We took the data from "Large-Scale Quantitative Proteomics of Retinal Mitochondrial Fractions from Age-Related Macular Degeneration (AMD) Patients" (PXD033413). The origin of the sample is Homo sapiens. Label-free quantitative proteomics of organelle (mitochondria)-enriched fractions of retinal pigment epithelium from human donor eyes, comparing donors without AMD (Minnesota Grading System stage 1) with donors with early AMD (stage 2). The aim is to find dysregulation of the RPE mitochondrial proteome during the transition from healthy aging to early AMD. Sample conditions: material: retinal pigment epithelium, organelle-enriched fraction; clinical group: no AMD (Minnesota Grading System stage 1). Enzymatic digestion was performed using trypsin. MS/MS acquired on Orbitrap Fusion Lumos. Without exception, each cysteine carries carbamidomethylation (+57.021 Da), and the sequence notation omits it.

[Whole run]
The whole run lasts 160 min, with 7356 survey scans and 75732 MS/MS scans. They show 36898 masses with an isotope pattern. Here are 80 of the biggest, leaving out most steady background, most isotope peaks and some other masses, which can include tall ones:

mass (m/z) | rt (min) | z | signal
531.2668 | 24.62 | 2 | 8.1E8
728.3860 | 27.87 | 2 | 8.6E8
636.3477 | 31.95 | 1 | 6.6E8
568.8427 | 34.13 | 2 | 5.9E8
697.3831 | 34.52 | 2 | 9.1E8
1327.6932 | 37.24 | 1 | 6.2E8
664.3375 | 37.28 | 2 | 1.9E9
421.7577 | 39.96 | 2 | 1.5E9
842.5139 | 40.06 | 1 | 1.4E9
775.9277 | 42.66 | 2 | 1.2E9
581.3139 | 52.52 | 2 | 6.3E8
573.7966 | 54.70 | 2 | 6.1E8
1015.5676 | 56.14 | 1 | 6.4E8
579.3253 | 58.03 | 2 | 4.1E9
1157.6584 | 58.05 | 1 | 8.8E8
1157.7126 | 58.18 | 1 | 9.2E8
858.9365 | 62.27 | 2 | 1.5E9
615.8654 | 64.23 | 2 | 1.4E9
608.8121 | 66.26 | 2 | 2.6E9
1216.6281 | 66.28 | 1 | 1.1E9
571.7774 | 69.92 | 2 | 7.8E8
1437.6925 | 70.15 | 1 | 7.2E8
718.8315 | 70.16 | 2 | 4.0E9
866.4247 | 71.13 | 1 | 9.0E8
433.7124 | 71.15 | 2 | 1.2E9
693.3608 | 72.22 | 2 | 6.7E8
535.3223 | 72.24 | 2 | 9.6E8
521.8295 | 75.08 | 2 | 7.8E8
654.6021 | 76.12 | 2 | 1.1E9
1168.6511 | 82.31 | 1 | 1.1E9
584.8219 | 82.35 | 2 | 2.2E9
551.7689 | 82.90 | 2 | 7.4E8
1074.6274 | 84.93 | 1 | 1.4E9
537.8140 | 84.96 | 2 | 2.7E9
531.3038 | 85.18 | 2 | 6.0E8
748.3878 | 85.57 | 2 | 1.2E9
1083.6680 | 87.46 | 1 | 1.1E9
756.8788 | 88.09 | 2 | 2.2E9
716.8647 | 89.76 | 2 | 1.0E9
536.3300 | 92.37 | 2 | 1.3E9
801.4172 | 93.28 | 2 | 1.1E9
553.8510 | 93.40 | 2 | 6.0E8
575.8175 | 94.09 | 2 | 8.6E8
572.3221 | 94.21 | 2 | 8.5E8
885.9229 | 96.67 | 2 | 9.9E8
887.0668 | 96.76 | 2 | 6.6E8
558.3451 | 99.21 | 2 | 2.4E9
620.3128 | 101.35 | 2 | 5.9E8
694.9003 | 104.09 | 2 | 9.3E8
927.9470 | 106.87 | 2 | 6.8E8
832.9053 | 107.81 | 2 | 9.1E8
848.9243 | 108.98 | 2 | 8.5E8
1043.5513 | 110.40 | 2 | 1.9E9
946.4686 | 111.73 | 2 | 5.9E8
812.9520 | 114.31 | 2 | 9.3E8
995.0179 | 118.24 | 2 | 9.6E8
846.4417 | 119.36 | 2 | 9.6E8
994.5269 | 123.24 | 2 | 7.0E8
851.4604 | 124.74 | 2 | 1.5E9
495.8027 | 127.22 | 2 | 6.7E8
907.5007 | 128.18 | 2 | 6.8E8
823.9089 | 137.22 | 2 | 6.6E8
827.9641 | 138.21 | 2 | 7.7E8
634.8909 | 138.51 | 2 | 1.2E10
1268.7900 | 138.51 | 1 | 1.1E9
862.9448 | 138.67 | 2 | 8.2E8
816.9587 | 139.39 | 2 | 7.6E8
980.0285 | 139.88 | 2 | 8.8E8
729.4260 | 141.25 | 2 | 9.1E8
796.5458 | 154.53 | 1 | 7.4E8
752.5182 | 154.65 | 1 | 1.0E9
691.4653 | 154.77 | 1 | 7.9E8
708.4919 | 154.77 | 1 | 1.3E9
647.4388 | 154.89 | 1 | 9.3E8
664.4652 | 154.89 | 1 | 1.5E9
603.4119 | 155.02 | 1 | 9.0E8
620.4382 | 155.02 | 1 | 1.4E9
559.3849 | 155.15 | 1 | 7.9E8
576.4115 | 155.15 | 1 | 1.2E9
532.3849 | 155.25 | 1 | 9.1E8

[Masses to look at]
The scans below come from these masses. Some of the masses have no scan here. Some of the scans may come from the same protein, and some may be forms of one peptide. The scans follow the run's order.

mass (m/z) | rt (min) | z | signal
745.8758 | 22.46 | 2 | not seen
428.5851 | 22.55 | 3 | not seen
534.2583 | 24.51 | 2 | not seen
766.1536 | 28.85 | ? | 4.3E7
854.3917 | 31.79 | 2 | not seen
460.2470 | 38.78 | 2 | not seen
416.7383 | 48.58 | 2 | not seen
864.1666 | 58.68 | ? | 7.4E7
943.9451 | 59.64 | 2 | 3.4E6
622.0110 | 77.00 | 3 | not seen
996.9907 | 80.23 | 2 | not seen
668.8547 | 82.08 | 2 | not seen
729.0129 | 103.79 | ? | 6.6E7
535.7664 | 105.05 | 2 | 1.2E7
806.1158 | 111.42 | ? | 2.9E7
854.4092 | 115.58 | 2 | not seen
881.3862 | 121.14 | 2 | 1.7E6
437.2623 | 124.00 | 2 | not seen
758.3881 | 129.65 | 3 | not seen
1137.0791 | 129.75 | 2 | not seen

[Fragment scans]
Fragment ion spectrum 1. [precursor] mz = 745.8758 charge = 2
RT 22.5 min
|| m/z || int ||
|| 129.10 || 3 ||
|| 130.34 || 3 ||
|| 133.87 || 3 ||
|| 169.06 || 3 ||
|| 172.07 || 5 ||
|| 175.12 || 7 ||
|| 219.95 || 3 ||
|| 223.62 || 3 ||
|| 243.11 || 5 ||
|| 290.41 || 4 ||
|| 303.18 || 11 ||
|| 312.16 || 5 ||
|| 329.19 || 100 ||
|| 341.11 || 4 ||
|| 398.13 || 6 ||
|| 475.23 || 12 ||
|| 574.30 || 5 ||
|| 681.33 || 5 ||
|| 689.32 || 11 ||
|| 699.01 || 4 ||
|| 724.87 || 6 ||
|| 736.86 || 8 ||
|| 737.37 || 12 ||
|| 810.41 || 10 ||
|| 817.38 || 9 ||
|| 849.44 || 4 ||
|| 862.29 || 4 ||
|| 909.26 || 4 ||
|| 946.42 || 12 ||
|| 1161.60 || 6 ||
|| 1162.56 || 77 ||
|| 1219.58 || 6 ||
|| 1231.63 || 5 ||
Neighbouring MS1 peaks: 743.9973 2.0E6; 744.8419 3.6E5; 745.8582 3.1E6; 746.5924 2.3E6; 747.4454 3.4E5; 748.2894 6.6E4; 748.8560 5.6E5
Explained peaks:
m/z 175.12: y1
m/z 329.19: y3
m/z 810.41: y8
m/z 172.07: b2
m/z 243.11: b3
m/z 681.33: b8
m/z 849.44: b10
m/z 1162.56: b13
m/z 1219.58: b14
m/z 312.16: y3-NH3
m/z 1231.63: y13-NH3
m/z 736.86: precursor-H2O²⁺
m/z 737.37: precursor-NH3²⁺
What it could be: {"NGAAGGPRPAPTDGPR": "probable, 90%"}
From: Ceramide synthase 4 (CERS4, Q9HA82)

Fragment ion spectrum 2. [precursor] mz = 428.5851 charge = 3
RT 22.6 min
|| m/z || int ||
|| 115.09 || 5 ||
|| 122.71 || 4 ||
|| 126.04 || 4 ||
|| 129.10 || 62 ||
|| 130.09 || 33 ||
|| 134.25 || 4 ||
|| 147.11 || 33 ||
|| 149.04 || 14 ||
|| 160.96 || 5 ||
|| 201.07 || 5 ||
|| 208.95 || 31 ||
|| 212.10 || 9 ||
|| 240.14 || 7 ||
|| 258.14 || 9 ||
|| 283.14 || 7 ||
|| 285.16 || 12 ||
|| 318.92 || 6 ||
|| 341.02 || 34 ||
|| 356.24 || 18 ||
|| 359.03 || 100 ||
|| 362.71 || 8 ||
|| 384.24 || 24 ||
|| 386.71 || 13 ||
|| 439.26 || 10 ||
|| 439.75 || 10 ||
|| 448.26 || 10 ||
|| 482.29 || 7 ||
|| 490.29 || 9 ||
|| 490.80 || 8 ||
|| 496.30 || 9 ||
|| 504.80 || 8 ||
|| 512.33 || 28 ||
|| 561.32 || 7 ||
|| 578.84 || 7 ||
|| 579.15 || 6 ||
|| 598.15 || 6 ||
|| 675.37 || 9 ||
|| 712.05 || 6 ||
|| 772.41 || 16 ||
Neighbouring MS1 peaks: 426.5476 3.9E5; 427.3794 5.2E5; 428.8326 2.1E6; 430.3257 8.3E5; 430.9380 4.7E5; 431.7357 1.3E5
Explained peaks:
m/z 147.11: y1
m/z 490.29: y4
m/z 561.32: y5
m/z 675.37: y6
m/z 772.41: y7
m/z 386.71: y7²⁺
m/z 285.16: b2
m/z 384.24: b3
m/z 512.33: b4
m/z 448.26: b8²⁺
m/z 504.80: b9²⁺
m/z 129.10: y1-H2O
m/z 130.09: y1-NH3
m/z 258.14: y2-H2O
m/z 439.26: b8-H2O²⁺
m/z 439.75: b8-NH3²⁺
m/z 356.24: a3
m/z 212.10: internal PN
m/z 283.14: internal PNA
What it could be: {"RQVKPNATLEK": "confident, 99%"}
From: Ceramide synthase 4 (CERS4, Q9HA82)

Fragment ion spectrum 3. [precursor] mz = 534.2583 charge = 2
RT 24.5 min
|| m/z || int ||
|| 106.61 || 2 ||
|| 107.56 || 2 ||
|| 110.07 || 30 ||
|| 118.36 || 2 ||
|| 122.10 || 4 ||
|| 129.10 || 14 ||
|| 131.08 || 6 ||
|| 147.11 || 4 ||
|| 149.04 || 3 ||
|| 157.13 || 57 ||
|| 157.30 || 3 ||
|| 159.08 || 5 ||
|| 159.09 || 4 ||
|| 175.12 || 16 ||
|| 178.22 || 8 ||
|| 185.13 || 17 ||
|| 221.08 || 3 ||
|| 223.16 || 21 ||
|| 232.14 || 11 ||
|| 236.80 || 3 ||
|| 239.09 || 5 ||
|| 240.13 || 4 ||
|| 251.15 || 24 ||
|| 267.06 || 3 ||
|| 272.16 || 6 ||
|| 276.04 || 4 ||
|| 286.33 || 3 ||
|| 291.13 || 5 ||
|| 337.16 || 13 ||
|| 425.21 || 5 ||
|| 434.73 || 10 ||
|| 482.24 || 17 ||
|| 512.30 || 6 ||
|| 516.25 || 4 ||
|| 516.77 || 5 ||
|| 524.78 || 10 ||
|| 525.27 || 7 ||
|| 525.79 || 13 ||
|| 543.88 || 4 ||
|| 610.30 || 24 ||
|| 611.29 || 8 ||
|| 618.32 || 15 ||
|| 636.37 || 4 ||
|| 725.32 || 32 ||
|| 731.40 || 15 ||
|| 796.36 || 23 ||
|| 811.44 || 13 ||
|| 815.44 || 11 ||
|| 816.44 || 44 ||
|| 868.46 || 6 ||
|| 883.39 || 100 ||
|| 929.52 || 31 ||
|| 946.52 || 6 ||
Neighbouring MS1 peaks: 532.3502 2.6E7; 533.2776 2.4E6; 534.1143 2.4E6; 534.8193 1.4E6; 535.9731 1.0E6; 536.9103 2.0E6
Explained peaks:
m/z 175.12: y1
m/z 425.21: y3
m/z 482.24: y4
m/z 610.30: y5
m/z 725.32: y6
m/z 796.36: y7
m/z 883.39: y8
m/z 185.13: b2
m/z 272.16: b3
m/z 157.13: a2
m/z 131.08: internal SA-CO
m/z 159.08: internal SA
What it could be: {"ALSADQGSYR": "confident, 99%"}
From: Prostaglandin F2 receptor negative regulator (PTGFRN, Q9P2B2)

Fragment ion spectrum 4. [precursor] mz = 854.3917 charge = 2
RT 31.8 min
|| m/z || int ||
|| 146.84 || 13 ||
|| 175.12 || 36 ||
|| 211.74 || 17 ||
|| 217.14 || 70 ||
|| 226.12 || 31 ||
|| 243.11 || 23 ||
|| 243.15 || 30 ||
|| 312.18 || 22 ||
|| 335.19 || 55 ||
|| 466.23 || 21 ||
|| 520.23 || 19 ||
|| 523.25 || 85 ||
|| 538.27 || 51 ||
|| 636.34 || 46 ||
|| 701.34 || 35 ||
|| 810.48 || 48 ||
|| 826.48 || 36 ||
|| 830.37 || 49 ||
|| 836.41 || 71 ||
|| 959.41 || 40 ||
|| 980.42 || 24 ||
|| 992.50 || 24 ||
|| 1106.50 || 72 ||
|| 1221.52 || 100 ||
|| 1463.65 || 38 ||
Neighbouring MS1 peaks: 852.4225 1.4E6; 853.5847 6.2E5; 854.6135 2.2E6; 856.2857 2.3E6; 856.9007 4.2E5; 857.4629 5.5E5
Explained peaks:
m/z 175.12: y1
m/z 312.18: y2
m/z 538.27: y4
m/z 701.34: y5
m/z 830.37: y6
m/z 959.41: y7
m/z 1106.50: y8
m/z 1221.52: y9
m/z 1463.65: y11
m/z 217.14: a2
m/z 243.15: internal NK
What it could be: {"MINKDFEEYPEHR": "confident, 99%"}
From: Exportin-1 (XPO1, O14980)

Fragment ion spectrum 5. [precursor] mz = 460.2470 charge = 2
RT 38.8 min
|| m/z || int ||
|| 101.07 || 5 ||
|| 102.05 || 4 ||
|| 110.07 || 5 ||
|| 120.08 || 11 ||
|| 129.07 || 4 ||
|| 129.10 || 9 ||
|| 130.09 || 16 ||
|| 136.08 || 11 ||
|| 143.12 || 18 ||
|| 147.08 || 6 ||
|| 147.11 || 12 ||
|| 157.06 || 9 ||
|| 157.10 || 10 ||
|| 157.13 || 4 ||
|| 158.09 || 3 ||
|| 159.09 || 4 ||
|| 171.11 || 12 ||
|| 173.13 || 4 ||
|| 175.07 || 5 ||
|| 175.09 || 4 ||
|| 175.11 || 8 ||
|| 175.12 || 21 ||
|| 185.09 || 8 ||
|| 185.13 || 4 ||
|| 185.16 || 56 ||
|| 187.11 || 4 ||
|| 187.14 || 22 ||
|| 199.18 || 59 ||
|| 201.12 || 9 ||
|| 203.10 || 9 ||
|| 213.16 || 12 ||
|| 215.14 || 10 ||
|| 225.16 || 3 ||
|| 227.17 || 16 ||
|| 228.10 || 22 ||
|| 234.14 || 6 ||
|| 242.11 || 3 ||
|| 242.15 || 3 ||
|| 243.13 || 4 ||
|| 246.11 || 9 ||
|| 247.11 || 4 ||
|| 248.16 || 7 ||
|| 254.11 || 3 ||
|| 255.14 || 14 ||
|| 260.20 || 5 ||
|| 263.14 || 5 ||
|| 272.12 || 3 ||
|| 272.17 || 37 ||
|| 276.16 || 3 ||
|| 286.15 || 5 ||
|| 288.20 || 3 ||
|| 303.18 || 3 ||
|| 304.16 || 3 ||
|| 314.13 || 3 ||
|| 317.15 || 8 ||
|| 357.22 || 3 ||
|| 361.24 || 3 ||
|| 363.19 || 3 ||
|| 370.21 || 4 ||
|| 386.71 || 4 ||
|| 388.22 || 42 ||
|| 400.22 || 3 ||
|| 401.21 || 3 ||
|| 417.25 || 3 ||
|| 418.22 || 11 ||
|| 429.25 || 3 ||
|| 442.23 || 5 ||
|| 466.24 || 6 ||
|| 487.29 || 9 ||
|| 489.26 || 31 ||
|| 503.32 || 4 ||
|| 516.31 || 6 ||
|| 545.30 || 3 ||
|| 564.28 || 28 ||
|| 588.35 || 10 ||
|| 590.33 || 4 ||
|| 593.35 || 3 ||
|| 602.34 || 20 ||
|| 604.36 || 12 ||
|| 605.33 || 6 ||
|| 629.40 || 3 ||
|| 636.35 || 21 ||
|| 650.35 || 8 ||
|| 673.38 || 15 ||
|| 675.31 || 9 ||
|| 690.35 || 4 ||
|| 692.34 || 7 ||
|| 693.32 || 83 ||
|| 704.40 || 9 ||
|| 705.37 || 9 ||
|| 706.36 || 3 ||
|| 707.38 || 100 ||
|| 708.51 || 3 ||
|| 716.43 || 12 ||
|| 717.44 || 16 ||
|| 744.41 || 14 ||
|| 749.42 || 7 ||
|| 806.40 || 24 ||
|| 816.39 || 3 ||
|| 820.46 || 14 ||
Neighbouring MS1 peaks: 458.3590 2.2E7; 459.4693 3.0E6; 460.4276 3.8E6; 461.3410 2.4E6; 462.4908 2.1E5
Explained peaks:
m/z 175.12: y1
m/z 272.17: y2
m/z 401.21: y3
m/z 564.28: y4
m/z 693.32: y5
m/z 806.40: y6
m/z 227.17: b2
m/z 158.09: y1-NH3
m/z 255.14: y2-NH3
m/z 675.31: y5-H2O
m/z 199.18: a2
m/z 102.05: immonium E
m/z 136.08: immonium Y
What it could be: {"LLEYEPR": "confident, 99%"}
From: Vacuolar protein sorting-associated protein 16 homolog (VPS16, Q9H269)
Probably co-isolated: VIAGLYQR, 2+, precursor 460.27. Ions: b2 213.16, y2 303.18, y3 466.24, y5 636.35, y6 707.38, y7 820.46

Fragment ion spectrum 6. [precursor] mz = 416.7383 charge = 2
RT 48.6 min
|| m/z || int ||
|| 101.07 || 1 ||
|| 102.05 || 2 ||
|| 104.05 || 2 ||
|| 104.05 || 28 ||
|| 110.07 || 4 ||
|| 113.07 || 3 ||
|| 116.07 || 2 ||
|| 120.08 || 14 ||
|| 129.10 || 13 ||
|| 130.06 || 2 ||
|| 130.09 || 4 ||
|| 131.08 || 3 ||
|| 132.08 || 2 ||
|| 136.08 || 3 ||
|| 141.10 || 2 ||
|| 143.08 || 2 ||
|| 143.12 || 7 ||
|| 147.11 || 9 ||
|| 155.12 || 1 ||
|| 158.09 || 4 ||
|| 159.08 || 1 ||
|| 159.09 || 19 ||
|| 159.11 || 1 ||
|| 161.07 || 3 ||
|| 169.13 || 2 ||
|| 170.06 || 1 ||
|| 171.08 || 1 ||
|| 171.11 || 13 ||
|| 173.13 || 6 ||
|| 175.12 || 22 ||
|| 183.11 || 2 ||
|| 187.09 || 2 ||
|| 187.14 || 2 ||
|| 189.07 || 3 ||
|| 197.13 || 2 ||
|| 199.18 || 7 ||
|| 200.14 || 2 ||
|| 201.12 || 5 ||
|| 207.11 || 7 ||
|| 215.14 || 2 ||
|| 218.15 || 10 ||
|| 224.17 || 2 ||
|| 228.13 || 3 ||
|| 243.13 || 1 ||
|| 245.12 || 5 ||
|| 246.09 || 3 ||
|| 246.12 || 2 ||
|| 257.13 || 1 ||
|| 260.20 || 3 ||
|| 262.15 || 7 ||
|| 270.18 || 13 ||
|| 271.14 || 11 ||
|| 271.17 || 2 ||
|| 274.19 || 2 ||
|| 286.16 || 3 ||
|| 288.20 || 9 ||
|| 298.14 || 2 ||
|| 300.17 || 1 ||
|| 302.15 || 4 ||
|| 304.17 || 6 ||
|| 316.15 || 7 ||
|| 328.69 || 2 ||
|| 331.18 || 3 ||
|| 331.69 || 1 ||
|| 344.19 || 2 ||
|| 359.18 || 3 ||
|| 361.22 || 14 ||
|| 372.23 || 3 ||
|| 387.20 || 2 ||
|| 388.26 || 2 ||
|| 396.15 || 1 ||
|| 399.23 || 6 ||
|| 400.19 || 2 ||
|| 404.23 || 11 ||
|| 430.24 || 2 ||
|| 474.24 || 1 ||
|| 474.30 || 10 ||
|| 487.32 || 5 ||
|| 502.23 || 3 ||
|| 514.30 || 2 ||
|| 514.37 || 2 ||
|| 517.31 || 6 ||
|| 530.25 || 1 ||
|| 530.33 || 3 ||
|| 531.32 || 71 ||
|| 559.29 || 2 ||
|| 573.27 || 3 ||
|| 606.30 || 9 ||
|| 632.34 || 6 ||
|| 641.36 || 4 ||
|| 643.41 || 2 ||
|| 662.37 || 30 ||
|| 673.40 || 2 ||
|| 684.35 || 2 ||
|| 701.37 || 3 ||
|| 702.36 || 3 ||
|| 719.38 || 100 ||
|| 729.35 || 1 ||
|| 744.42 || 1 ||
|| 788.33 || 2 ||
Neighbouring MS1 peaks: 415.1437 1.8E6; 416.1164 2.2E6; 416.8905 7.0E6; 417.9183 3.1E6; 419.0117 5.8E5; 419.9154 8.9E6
Explained peaks:
m/z 175.12: y1
m/z 262.15: y2
m/z 361.22: y3
m/z 474.30: y4
m/z 531.32: y5
m/z 662.37: y6
m/z 331.69: y6²⁺
m/z 719.38: y7
m/z 171.11: b2
m/z 302.15: b3
m/z 359.18: b4
m/z 158.09: y1-NH3
m/z 245.12: y2-NH3
m/z 344.19: y3-NH3
m/z 514.30: y5-NH3
m/z 702.36: y7-NH3
m/z 143.12: a2
m/z 331.18: a4
m/z 161.07: internal GM-CO
m/z 189.07: internal GM
m/z 246.09: internal GMG
m/z 270.18: internal GLV
m/z 104.05: immonium M
What it could be: {"LGMGLVSR": "confident, 99%"}
From: ADP-ribosylation factor GTPase-activating protein 2 (ARFGAP2, Q8N6H7)

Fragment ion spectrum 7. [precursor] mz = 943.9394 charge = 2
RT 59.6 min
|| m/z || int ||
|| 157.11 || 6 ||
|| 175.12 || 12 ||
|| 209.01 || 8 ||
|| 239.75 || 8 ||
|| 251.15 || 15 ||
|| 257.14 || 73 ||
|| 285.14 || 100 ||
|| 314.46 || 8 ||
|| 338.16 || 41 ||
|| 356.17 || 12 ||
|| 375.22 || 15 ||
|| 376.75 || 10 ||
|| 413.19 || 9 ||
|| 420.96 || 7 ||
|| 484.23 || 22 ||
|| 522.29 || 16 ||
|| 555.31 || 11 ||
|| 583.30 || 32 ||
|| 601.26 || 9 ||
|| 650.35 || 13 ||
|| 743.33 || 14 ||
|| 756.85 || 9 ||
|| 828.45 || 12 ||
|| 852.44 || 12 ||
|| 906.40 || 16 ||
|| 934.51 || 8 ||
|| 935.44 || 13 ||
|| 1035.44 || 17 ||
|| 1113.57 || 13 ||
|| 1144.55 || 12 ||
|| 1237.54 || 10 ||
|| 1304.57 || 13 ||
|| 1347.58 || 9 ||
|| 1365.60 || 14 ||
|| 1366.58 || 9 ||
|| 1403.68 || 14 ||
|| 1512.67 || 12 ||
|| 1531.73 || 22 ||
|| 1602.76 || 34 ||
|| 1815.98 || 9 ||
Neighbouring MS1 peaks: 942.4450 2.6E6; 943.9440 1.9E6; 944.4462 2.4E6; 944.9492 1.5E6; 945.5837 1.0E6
Explained peaks:
m/z 375.22: y3
m/z 522.29: y4
m/z 650.35: y5
m/z 852.44: y7
m/z 1144.55: y9
m/z 1304.57: y10
m/z 1531.73: y13
m/z 1602.76: y14
m/z 285.14: b2
m/z 356.17: b3
m/z 413.19: b4
m/z 484.23: b5
m/z 583.30: b6
m/z 743.33: b7
m/z 906.40: b8
m/z 1035.44: b9
m/z 1237.54: b11
m/z 1365.60: b12
m/z 1512.67: b13
m/z 338.16: b3-H2O
m/z 1347.58: b12-H2O
m/z 257.14: a2
m/z 935.44: precursor-NH3²⁺
What it could be: {"HFAGAVCYETTQFVEK": "confident, 99%"}
From: Unconventional myosin-VI (MYO6, Q9UM54)

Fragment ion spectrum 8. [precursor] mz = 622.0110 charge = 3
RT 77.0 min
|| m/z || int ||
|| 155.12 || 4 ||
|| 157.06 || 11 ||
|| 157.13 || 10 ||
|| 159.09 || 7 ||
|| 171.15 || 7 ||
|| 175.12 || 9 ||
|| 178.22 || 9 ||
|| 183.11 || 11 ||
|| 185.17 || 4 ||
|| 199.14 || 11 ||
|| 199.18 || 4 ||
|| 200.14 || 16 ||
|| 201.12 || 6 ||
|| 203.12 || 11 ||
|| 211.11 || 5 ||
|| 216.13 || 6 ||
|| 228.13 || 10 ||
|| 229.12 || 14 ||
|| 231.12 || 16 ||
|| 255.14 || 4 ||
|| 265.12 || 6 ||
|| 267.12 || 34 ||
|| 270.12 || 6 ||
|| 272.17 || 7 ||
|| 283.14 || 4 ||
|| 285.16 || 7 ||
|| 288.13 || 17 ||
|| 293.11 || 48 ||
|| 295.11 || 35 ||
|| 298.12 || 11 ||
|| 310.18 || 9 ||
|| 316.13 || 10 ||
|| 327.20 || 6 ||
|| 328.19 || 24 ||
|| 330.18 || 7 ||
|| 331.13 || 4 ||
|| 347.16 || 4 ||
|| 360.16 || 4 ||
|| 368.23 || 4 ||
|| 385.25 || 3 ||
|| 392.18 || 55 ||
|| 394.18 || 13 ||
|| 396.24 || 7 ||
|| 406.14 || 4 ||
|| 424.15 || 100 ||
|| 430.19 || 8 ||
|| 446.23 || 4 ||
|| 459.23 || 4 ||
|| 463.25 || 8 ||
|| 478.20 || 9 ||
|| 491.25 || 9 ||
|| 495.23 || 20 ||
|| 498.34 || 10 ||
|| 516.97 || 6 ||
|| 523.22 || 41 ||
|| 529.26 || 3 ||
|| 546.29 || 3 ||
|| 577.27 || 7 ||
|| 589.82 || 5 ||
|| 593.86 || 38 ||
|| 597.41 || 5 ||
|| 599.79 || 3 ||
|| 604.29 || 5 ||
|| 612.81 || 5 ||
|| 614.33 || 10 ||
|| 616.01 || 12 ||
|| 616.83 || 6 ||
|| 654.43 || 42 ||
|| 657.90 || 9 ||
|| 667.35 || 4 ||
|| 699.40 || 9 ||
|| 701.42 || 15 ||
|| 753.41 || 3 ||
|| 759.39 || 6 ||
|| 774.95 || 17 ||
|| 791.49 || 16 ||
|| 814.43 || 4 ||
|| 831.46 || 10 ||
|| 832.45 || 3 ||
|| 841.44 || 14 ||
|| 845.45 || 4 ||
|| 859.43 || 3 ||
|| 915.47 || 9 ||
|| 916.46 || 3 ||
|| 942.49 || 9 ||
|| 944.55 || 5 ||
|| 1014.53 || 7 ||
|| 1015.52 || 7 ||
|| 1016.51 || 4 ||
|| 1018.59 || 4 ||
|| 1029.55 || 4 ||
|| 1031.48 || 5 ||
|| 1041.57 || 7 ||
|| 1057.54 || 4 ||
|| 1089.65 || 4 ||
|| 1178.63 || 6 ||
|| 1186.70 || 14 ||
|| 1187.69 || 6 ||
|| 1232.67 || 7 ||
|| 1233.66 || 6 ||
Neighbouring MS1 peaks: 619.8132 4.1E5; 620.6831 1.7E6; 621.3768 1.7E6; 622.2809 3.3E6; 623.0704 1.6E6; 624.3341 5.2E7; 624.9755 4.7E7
Explained peaks:
m/z 175.12: y1
m/z 272.17: y2
m/z 385.25: y3
m/z 498.34: y4
m/z 597.41: y5
m/z 654.43: y6
m/z 791.49: y7
m/z 396.24: y7²⁺
m/z 1089.65: y10
m/z 1186.70: y11
m/z 593.86: y11²⁺
m/z 657.90: y12²⁺
m/z 701.42: y13²⁺
m/z 774.95: y14²⁺
m/z 516.97: y14³⁺
m/z 316.13: b2
m/z 845.45: b15²⁺
m/z 255.14: y2-NH3
m/z 368.23: y3-NH3
m/z 298.12: b2-H2O
m/z 288.13: a2
m/z 616.01: precursor-H2O³⁺
m/z 283.14: internal PAN
m/z 159.09: immonium W
What it could be: {"EWFSKPANLHGVILPR": "confident, 99%"}
From: Myotubularin-related protein 10 (MTMR10, Q9NXD2)

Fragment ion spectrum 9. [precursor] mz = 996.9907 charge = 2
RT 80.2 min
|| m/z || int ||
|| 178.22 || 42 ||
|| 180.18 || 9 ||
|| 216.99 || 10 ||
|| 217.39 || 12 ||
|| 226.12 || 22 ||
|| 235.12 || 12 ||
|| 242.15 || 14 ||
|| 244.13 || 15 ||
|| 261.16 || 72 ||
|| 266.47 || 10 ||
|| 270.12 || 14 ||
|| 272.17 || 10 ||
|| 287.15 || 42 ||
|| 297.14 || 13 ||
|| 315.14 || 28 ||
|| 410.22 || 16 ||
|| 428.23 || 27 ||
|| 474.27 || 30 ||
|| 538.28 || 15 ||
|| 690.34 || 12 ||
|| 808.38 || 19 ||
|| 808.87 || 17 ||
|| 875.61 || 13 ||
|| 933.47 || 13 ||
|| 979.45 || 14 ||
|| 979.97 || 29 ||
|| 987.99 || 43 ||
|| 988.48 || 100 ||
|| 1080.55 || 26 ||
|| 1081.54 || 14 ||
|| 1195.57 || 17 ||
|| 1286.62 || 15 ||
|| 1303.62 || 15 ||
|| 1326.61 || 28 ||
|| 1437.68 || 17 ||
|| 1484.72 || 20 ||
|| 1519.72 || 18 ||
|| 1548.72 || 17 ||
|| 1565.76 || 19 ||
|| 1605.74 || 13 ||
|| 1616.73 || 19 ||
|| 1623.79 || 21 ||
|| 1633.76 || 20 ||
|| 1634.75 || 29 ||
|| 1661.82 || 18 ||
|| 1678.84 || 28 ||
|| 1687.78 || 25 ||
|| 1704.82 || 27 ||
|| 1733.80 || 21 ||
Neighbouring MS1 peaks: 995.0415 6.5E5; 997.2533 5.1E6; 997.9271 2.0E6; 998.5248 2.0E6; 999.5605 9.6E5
Explained peaks:
m/z 261.16: y2
m/z 474.27: y4
m/z 690.34: y6
m/z 1080.55: y9
m/z 1195.57: y10
m/z 1437.68: y12
m/z 1565.76: y13
m/z 1678.84: y14
m/z 315.14: b2
m/z 428.23: b3
m/z 1519.72: b12
m/z 1633.76: b13
m/z 244.13: y2-NH3
m/z 1548.72: y13-NH3
m/z 1661.82: y14-NH3
m/z 297.14: b2-H2O
m/z 410.22: b3-H2O
m/z 538.28: b4-H2O
m/z 1286.62: b10-NH3
m/z 1616.73: b13-NH3
m/z 808.38: b13-H2O²⁺
m/z 808.87: b13-NH3²⁺
m/z 287.15: a2
m/z 987.99: precursor-H2O²⁺
m/z 988.48: precursor-NH3²⁺
m/z 242.15: internal LQ
m/z 1634.75: b13 iso1
What it could be: {"QWLQEIDRYASENVNK": "confident, 99%"}
From: Ras-related protein Rab-1A (RAB1A, P62820) (or a close relative)

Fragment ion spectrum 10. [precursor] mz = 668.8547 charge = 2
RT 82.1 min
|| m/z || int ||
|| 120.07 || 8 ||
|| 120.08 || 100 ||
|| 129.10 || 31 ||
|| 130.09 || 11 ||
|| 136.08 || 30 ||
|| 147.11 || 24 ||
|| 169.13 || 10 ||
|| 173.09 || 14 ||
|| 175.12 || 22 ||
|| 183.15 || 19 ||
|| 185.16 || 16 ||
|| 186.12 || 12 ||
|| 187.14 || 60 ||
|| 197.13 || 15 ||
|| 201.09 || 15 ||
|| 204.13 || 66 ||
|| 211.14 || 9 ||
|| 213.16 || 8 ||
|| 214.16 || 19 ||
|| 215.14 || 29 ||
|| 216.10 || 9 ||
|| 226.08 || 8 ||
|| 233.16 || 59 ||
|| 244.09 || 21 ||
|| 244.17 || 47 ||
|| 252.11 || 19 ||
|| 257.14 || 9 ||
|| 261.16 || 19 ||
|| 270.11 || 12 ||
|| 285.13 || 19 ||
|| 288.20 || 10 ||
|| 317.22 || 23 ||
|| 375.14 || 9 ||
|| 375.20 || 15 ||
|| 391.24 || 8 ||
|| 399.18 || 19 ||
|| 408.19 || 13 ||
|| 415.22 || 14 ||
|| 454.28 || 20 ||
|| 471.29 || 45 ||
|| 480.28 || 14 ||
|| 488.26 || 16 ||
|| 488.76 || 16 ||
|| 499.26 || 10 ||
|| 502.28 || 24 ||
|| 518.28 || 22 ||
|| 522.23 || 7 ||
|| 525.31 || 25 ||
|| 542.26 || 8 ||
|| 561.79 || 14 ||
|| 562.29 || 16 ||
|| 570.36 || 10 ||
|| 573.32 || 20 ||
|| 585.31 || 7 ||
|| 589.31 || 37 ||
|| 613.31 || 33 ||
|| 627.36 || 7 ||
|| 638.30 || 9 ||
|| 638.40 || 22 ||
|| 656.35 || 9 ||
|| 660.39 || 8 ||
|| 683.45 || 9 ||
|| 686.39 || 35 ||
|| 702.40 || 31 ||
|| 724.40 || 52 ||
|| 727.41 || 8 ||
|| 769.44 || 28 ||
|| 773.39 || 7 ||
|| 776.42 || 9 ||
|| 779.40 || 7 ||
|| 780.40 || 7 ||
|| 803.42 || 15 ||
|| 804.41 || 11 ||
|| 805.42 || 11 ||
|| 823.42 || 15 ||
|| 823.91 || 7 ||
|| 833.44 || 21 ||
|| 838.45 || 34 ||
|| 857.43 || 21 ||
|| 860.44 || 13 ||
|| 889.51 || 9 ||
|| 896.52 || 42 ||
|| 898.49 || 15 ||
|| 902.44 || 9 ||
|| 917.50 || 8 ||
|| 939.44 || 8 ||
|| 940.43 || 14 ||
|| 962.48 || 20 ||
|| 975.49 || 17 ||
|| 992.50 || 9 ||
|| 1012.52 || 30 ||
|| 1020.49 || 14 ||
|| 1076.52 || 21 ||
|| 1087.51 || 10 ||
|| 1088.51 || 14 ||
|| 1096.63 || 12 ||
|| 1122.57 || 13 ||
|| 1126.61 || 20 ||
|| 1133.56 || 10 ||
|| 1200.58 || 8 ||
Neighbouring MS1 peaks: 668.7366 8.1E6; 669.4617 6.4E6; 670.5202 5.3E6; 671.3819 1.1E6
Explained peaks:
m/z 147.11: y1
m/z 204.13: y2
m/z 317.22: y3
m/z 480.28: y4
m/z 724.40: y6
m/z 838.45: y7
m/z 975.49: y8
m/z 488.26: y8²⁺
m/z 1122.57: y9
m/z 561.79: y9²⁺
m/z 215.14: b2
m/z 499.26: b4
m/z 613.31: b5
m/z 857.43: b7
m/z 1020.49: b8
m/z 1133.56: b9
m/z 129.10: y1-H2O
m/z 130.09: y1-NH3
m/z 186.12: y2-H2O
m/z 197.13: b2-H2O
m/z 187.14: a2
m/z 992.50: a8
m/z 399.18: internal FHN
m/z 408.19: internal PFY
m/z 522.23: internal NPFY
m/z 120.08: immonium F
m/z 136.08: immonium Y
m/z 488.76: y8²⁺ iso1
m/z 562.29: y9²⁺ iso1
What it could be: {"TLFHNPFYIGK": "confident, 99%"}
From: Myotubularin-related protein 10 (MTMR10, Q9NXD2)
Probably co-isolated: FLNEMIAPVM[Oxidation]R, 2+, precursor 668.84. Ions: y1 175.12, b2 261.16, b3 375.20, y4 518.28, y5 589.31, y6 702.40, y7 833.44, y8 962.48, y9 1076.52

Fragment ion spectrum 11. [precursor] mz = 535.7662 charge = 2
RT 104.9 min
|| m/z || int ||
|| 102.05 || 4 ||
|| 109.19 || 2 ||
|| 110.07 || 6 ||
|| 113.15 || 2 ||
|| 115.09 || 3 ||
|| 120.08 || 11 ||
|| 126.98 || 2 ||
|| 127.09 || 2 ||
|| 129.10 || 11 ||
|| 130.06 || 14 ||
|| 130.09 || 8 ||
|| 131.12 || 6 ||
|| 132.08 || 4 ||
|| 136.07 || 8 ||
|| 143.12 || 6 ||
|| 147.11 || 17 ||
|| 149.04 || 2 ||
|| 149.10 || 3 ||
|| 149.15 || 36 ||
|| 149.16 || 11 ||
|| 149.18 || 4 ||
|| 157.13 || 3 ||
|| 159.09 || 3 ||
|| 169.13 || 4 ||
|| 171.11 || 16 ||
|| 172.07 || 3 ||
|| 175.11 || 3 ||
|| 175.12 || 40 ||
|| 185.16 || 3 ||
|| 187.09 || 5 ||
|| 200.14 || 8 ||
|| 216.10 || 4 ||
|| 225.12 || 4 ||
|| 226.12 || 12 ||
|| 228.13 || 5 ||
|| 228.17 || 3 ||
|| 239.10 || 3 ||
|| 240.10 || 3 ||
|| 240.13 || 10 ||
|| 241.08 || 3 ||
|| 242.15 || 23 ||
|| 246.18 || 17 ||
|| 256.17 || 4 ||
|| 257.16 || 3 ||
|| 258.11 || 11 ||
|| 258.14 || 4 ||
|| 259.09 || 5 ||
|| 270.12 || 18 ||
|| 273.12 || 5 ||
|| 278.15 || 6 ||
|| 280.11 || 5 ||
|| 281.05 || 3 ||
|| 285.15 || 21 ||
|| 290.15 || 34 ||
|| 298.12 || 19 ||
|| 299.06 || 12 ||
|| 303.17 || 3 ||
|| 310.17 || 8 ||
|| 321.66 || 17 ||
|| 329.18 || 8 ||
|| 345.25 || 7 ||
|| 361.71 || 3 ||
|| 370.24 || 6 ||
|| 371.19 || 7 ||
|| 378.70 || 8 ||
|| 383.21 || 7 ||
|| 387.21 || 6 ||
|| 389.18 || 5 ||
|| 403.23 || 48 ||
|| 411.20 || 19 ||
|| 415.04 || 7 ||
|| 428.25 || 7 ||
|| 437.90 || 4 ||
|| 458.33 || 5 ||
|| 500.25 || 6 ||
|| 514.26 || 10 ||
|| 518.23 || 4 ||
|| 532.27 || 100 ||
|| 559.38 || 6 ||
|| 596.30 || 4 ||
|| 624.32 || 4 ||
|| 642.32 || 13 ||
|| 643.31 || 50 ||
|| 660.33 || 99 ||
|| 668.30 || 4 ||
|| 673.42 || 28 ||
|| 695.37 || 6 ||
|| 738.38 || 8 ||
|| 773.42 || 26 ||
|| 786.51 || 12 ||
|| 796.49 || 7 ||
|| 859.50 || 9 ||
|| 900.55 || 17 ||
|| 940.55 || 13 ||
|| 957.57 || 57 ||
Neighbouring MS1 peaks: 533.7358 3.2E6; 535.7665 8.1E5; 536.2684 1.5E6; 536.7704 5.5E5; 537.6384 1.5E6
Explained peaks:
m/z 175.12: y1
m/z 290.15: y2
m/z 403.23: y3
m/z 532.27: y4
m/z 660.33: y5
m/z 773.42: y6
m/z 387.21: y6²⁺
m/z 298.12: b2
m/z 411.20: b3
m/z 668.30: b5
m/z 273.12: y2-NH3
m/z 514.26: y4-H2O
m/z 642.32: y5-H2O
m/z 643.31: y5-NH3
m/z 321.66: y5-H2O²⁺
m/z 378.70: y6-NH3²⁺
m/z 280.11: b2-H2O
m/z 270.12: a2
m/z 383.21: a3
m/z 240.10: internal QE-H2O
m/z 242.15: internal LQ
m/z 258.11: internal QE
m/z 371.19: internal LQE
m/z 102.05: immonium E
m/z 159.09: immonium W
What it could be: {"[Gln->pyro-Glu]-QWLQEIDR": "confident, 99%"}
From: Ras-related protein Rab-1A (RAB1A, P62820) (or a close relative)

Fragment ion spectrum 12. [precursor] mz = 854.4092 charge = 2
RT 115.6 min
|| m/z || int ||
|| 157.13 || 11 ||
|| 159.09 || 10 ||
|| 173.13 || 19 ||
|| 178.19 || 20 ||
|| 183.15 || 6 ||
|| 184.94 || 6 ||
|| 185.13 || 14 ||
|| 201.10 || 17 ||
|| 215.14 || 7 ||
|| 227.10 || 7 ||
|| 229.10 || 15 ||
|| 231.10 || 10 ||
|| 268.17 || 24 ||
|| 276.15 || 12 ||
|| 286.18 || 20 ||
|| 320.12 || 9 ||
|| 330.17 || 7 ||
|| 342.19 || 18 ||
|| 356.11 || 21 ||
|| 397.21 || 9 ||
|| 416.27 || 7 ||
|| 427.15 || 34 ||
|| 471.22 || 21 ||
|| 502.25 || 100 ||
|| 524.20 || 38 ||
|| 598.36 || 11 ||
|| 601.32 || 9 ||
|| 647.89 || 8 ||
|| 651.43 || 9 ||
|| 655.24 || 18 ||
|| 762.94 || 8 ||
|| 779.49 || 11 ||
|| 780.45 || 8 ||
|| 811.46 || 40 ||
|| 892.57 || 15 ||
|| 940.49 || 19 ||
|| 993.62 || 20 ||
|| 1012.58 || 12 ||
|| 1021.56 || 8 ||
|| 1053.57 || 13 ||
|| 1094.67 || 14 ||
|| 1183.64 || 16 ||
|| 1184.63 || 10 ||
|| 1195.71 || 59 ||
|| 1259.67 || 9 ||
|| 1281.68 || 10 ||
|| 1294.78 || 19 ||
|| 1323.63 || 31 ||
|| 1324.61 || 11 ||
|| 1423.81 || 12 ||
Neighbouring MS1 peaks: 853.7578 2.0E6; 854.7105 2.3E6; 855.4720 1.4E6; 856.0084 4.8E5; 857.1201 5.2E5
Explained peaks:
m/z 276.15: y2
m/z 502.25: y4
m/z 601.32: y5
m/z 811.46: y7
m/z 940.49: y8
m/z 1053.57: y9
m/z 1184.63: y10
m/z 1281.68: y11
m/z 356.11: b3
m/z 427.15: b4
m/z 524.20: b5
m/z 655.24: b6
m/z 342.19: internal PMI
m/z 471.22: internal PMIE
What it could be: {"[Gln->pyro-Glu]-QEDAPMIEPLVPEEK": "confident, 99%"}
From: a variant or close relative of Band 4.1-like protein 3 (EPB41L3, Q9Y2J2)
Probably co-isolated: AITEVTTTLQHILIR, 2+, precursor 855.00. Ions: b2 185.13, b3 286.18, y5 651.43, y6 779.49, y7 892.57, y8 993.62, y9 1094.67, y10 1195.71, y11 1294.78

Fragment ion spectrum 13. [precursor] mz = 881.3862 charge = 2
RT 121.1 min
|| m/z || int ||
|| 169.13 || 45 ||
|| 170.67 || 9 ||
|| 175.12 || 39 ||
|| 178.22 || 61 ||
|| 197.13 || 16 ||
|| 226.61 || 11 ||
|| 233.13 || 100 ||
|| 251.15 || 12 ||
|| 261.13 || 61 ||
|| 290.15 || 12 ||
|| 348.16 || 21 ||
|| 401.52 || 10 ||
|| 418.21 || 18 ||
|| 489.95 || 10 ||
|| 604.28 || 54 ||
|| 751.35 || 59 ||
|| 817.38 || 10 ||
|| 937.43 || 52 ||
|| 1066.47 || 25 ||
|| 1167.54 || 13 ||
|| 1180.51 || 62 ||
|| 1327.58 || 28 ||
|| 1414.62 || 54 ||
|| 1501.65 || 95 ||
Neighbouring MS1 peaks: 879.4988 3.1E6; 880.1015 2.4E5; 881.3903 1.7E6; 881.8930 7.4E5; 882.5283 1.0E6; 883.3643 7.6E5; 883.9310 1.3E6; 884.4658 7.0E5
Explained peaks:
m/z 175.12: y1
m/z 290.15: y2
m/z 418.21: y3
m/z 604.28: y4
m/z 751.35: y5
m/z 937.43: y6
m/z 1066.47: y7
m/z 1180.51: y8
m/z 1327.58: y9
m/z 1414.62: y10
m/z 1501.65: y11
m/z 261.13: b2
m/z 348.16: b3
m/z 197.13: b2-CH4SO
m/z 233.13: a2
What it could be: {"M[Oxidation]LSSFNEWFWQDR": "confident, 99%"}
From: Ceramide synthase 4 (CERS4, Q9HA82)

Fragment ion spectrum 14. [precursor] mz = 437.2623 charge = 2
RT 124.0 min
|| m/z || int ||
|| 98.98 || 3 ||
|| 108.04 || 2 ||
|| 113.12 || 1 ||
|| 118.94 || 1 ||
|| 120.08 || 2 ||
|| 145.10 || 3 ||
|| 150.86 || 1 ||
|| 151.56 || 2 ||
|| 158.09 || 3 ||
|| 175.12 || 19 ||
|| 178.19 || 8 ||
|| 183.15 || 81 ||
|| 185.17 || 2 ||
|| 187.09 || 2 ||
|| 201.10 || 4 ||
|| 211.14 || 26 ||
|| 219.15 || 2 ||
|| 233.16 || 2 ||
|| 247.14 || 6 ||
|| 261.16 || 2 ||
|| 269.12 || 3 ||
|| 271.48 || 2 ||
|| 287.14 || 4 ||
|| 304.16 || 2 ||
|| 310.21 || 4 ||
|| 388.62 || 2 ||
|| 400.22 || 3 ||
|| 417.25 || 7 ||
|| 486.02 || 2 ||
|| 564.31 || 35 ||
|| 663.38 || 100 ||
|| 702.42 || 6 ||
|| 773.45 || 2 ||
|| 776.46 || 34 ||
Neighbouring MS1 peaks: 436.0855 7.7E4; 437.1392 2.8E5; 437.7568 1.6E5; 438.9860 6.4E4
Explained peaks:
m/z 175.12: y1
m/z 304.16: y2
m/z 417.25: y3
m/z 564.31: y4
m/z 663.38: y5
m/z 776.46: y6
m/z 211.14: b2
m/z 310.21: b3
m/z 158.09: y1-NH3
m/z 287.14: y2-NH3
m/z 400.22: y3-NH3
m/z 183.15: a2
m/z 219.15: internal VF-CO
m/z 233.16: internal FI-CO
m/z 247.14: internal VF
m/z 261.16: internal FI
m/z 120.08: immonium F
What it could be: {"PIVFIER": "probable, 90%", "PLVFLER": "unlikely, 5%"}
The I/L forms fit the peaks equally well.
From: Glutamine--tRNA ligase (QARS1, P47897) (or a close relative)

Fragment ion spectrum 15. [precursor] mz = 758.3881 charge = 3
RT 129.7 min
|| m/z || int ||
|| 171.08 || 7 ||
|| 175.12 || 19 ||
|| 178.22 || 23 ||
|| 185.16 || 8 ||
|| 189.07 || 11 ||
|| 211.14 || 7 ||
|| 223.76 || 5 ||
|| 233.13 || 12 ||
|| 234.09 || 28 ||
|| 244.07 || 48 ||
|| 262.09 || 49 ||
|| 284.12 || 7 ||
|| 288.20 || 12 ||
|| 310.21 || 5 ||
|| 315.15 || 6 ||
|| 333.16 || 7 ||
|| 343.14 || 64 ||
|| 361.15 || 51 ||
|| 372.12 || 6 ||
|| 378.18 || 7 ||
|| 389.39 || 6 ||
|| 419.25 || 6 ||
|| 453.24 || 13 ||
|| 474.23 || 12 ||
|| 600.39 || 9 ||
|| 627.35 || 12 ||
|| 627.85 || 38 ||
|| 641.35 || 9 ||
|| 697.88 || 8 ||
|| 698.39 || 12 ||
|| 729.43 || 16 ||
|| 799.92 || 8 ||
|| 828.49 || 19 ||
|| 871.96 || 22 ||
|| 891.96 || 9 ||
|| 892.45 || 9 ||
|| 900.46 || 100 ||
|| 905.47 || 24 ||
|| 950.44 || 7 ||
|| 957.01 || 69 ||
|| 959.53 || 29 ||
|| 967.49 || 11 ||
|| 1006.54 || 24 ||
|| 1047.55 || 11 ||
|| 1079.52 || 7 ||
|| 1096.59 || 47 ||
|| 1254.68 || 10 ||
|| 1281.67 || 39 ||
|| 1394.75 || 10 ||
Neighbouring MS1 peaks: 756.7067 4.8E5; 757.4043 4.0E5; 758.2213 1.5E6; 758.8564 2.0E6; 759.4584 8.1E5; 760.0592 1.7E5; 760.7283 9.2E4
Explained peaks:
m/z 175.12: y1
m/z 600.39: y5
m/z 729.43: y6
m/z 828.49: y7
m/z 959.53: y8
m/z 1096.59: y9
m/z 1281.67: y11
m/z 641.35: y11²⁺
m/z 1394.75: y12
m/z 697.88: y12²⁺
m/z 799.92: y14²⁺
m/z 871.96: y16²⁺
m/z 900.46: y17²⁺
m/z 957.01: y18²⁺
m/z 1006.54: y19²⁺
m/z 262.09: b2
m/z 361.15: b3
m/z 474.23: b4
m/z 244.07: b2-H2O
m/z 343.14: b3-H2O
m/z 234.09: a2
m/z 333.16: a3
m/z 698.39: y12²⁺ iso1
What it could be: {"CTVIGGSGFLGQHMVEQLLAR": "confident, 99%"}
From: Sterol-4-alpha-carboxylate 3-dehydrogenase, decarboxylating (NSDHL, Q15738)

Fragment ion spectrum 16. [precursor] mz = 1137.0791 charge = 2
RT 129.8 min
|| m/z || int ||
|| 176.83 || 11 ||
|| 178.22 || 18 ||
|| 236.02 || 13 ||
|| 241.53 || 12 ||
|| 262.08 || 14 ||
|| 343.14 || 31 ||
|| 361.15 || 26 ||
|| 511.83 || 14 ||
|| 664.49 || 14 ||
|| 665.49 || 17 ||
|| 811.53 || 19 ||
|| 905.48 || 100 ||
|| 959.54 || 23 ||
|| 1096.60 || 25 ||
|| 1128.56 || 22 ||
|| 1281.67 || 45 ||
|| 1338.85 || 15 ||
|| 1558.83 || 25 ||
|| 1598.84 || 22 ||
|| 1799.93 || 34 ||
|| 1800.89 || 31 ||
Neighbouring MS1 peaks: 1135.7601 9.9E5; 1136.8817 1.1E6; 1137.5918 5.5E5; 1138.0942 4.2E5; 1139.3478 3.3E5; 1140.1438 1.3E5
The same neutral mass as scan 15, in a different charge state and at about the same time. The peaks in common include scan 15's b2, b3, y8, y9 and y11.
Explained peaks:
m/z 959.54: y8
m/z 1096.60: y9
m/z 1281.67: y11
m/z 1598.84: y14
m/z 1799.93: y17
m/z 262.08: b2
m/z 361.15: b3
m/z 343.14: b3-H2O
m/z 1128.56: precursor-NH3²⁺
What it could be: {"CTVIGGSGFLGQHMVEQLLAR": "probable, 90%"}
From: Sterol-4-alpha-carboxylate 3-dehydrogenase, decarboxylating (NSDHL, Q15738)

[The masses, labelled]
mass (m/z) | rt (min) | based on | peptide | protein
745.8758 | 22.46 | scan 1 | NGAAGGPRPAPTDGPR | CERS4
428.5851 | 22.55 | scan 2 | RQVKPNATLEK | CERS4
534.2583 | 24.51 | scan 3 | ALSADQGSYR | PTGFRN
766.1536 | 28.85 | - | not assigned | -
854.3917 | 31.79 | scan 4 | MINKDFEEYPEHR | XPO1
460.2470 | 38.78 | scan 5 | LLEYEPR | VPS16
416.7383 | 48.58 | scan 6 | LGMGLVSR | ARFGAP2
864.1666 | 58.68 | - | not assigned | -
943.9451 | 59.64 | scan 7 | HFAGAVCYETTQFVEK | MYO6
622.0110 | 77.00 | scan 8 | EWFSKPANLHGVILPR | MTMR10
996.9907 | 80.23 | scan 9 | QWLQEIDRYASENVNK | RAB1A (or a close relative)
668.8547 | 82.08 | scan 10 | TLFHNPFYIGK | MTMR10
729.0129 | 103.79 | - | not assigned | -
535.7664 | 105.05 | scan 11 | [Gln->pyro-Glu]-QWLQEIDR | RAB1A (or a close relative)
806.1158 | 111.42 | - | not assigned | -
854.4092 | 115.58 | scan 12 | [Gln->pyro-Glu]-QEDAPMIEPLVPEEK | a variant or close relative of EPB41L3
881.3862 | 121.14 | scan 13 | M[Oxidation]LSSFNEWFWQDR | CERS4
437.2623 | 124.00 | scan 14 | PIVFIER | QARS1 (or a close relative)
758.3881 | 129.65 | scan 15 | CTVIGGSGFLGQHMVEQLLAR | NSDHL
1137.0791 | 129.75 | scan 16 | CTVIGGSGFLGQHMVEQLLAR | NSDHL

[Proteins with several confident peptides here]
- Scans 1, 2 and 13: 3 peptides of Ceramide synthase 4 (CERS4, Q9HA82). These scans cover residues 1-13, 76-86 and 364-379 of its 394 residues.
- Scans 8 and 10: 2 peptides of Myotubularin-related protein 10 (MTMR10, Q9NXD2). These scans cover residues 550-560 and 633-648 of its 777 residues.
- Scans 9 and 11: 2 peptides of Ras-related protein Rab-1A (RAB1A, P62820). These scans cover residues 104-119 of its 205 residues. Each could also come from a close relative.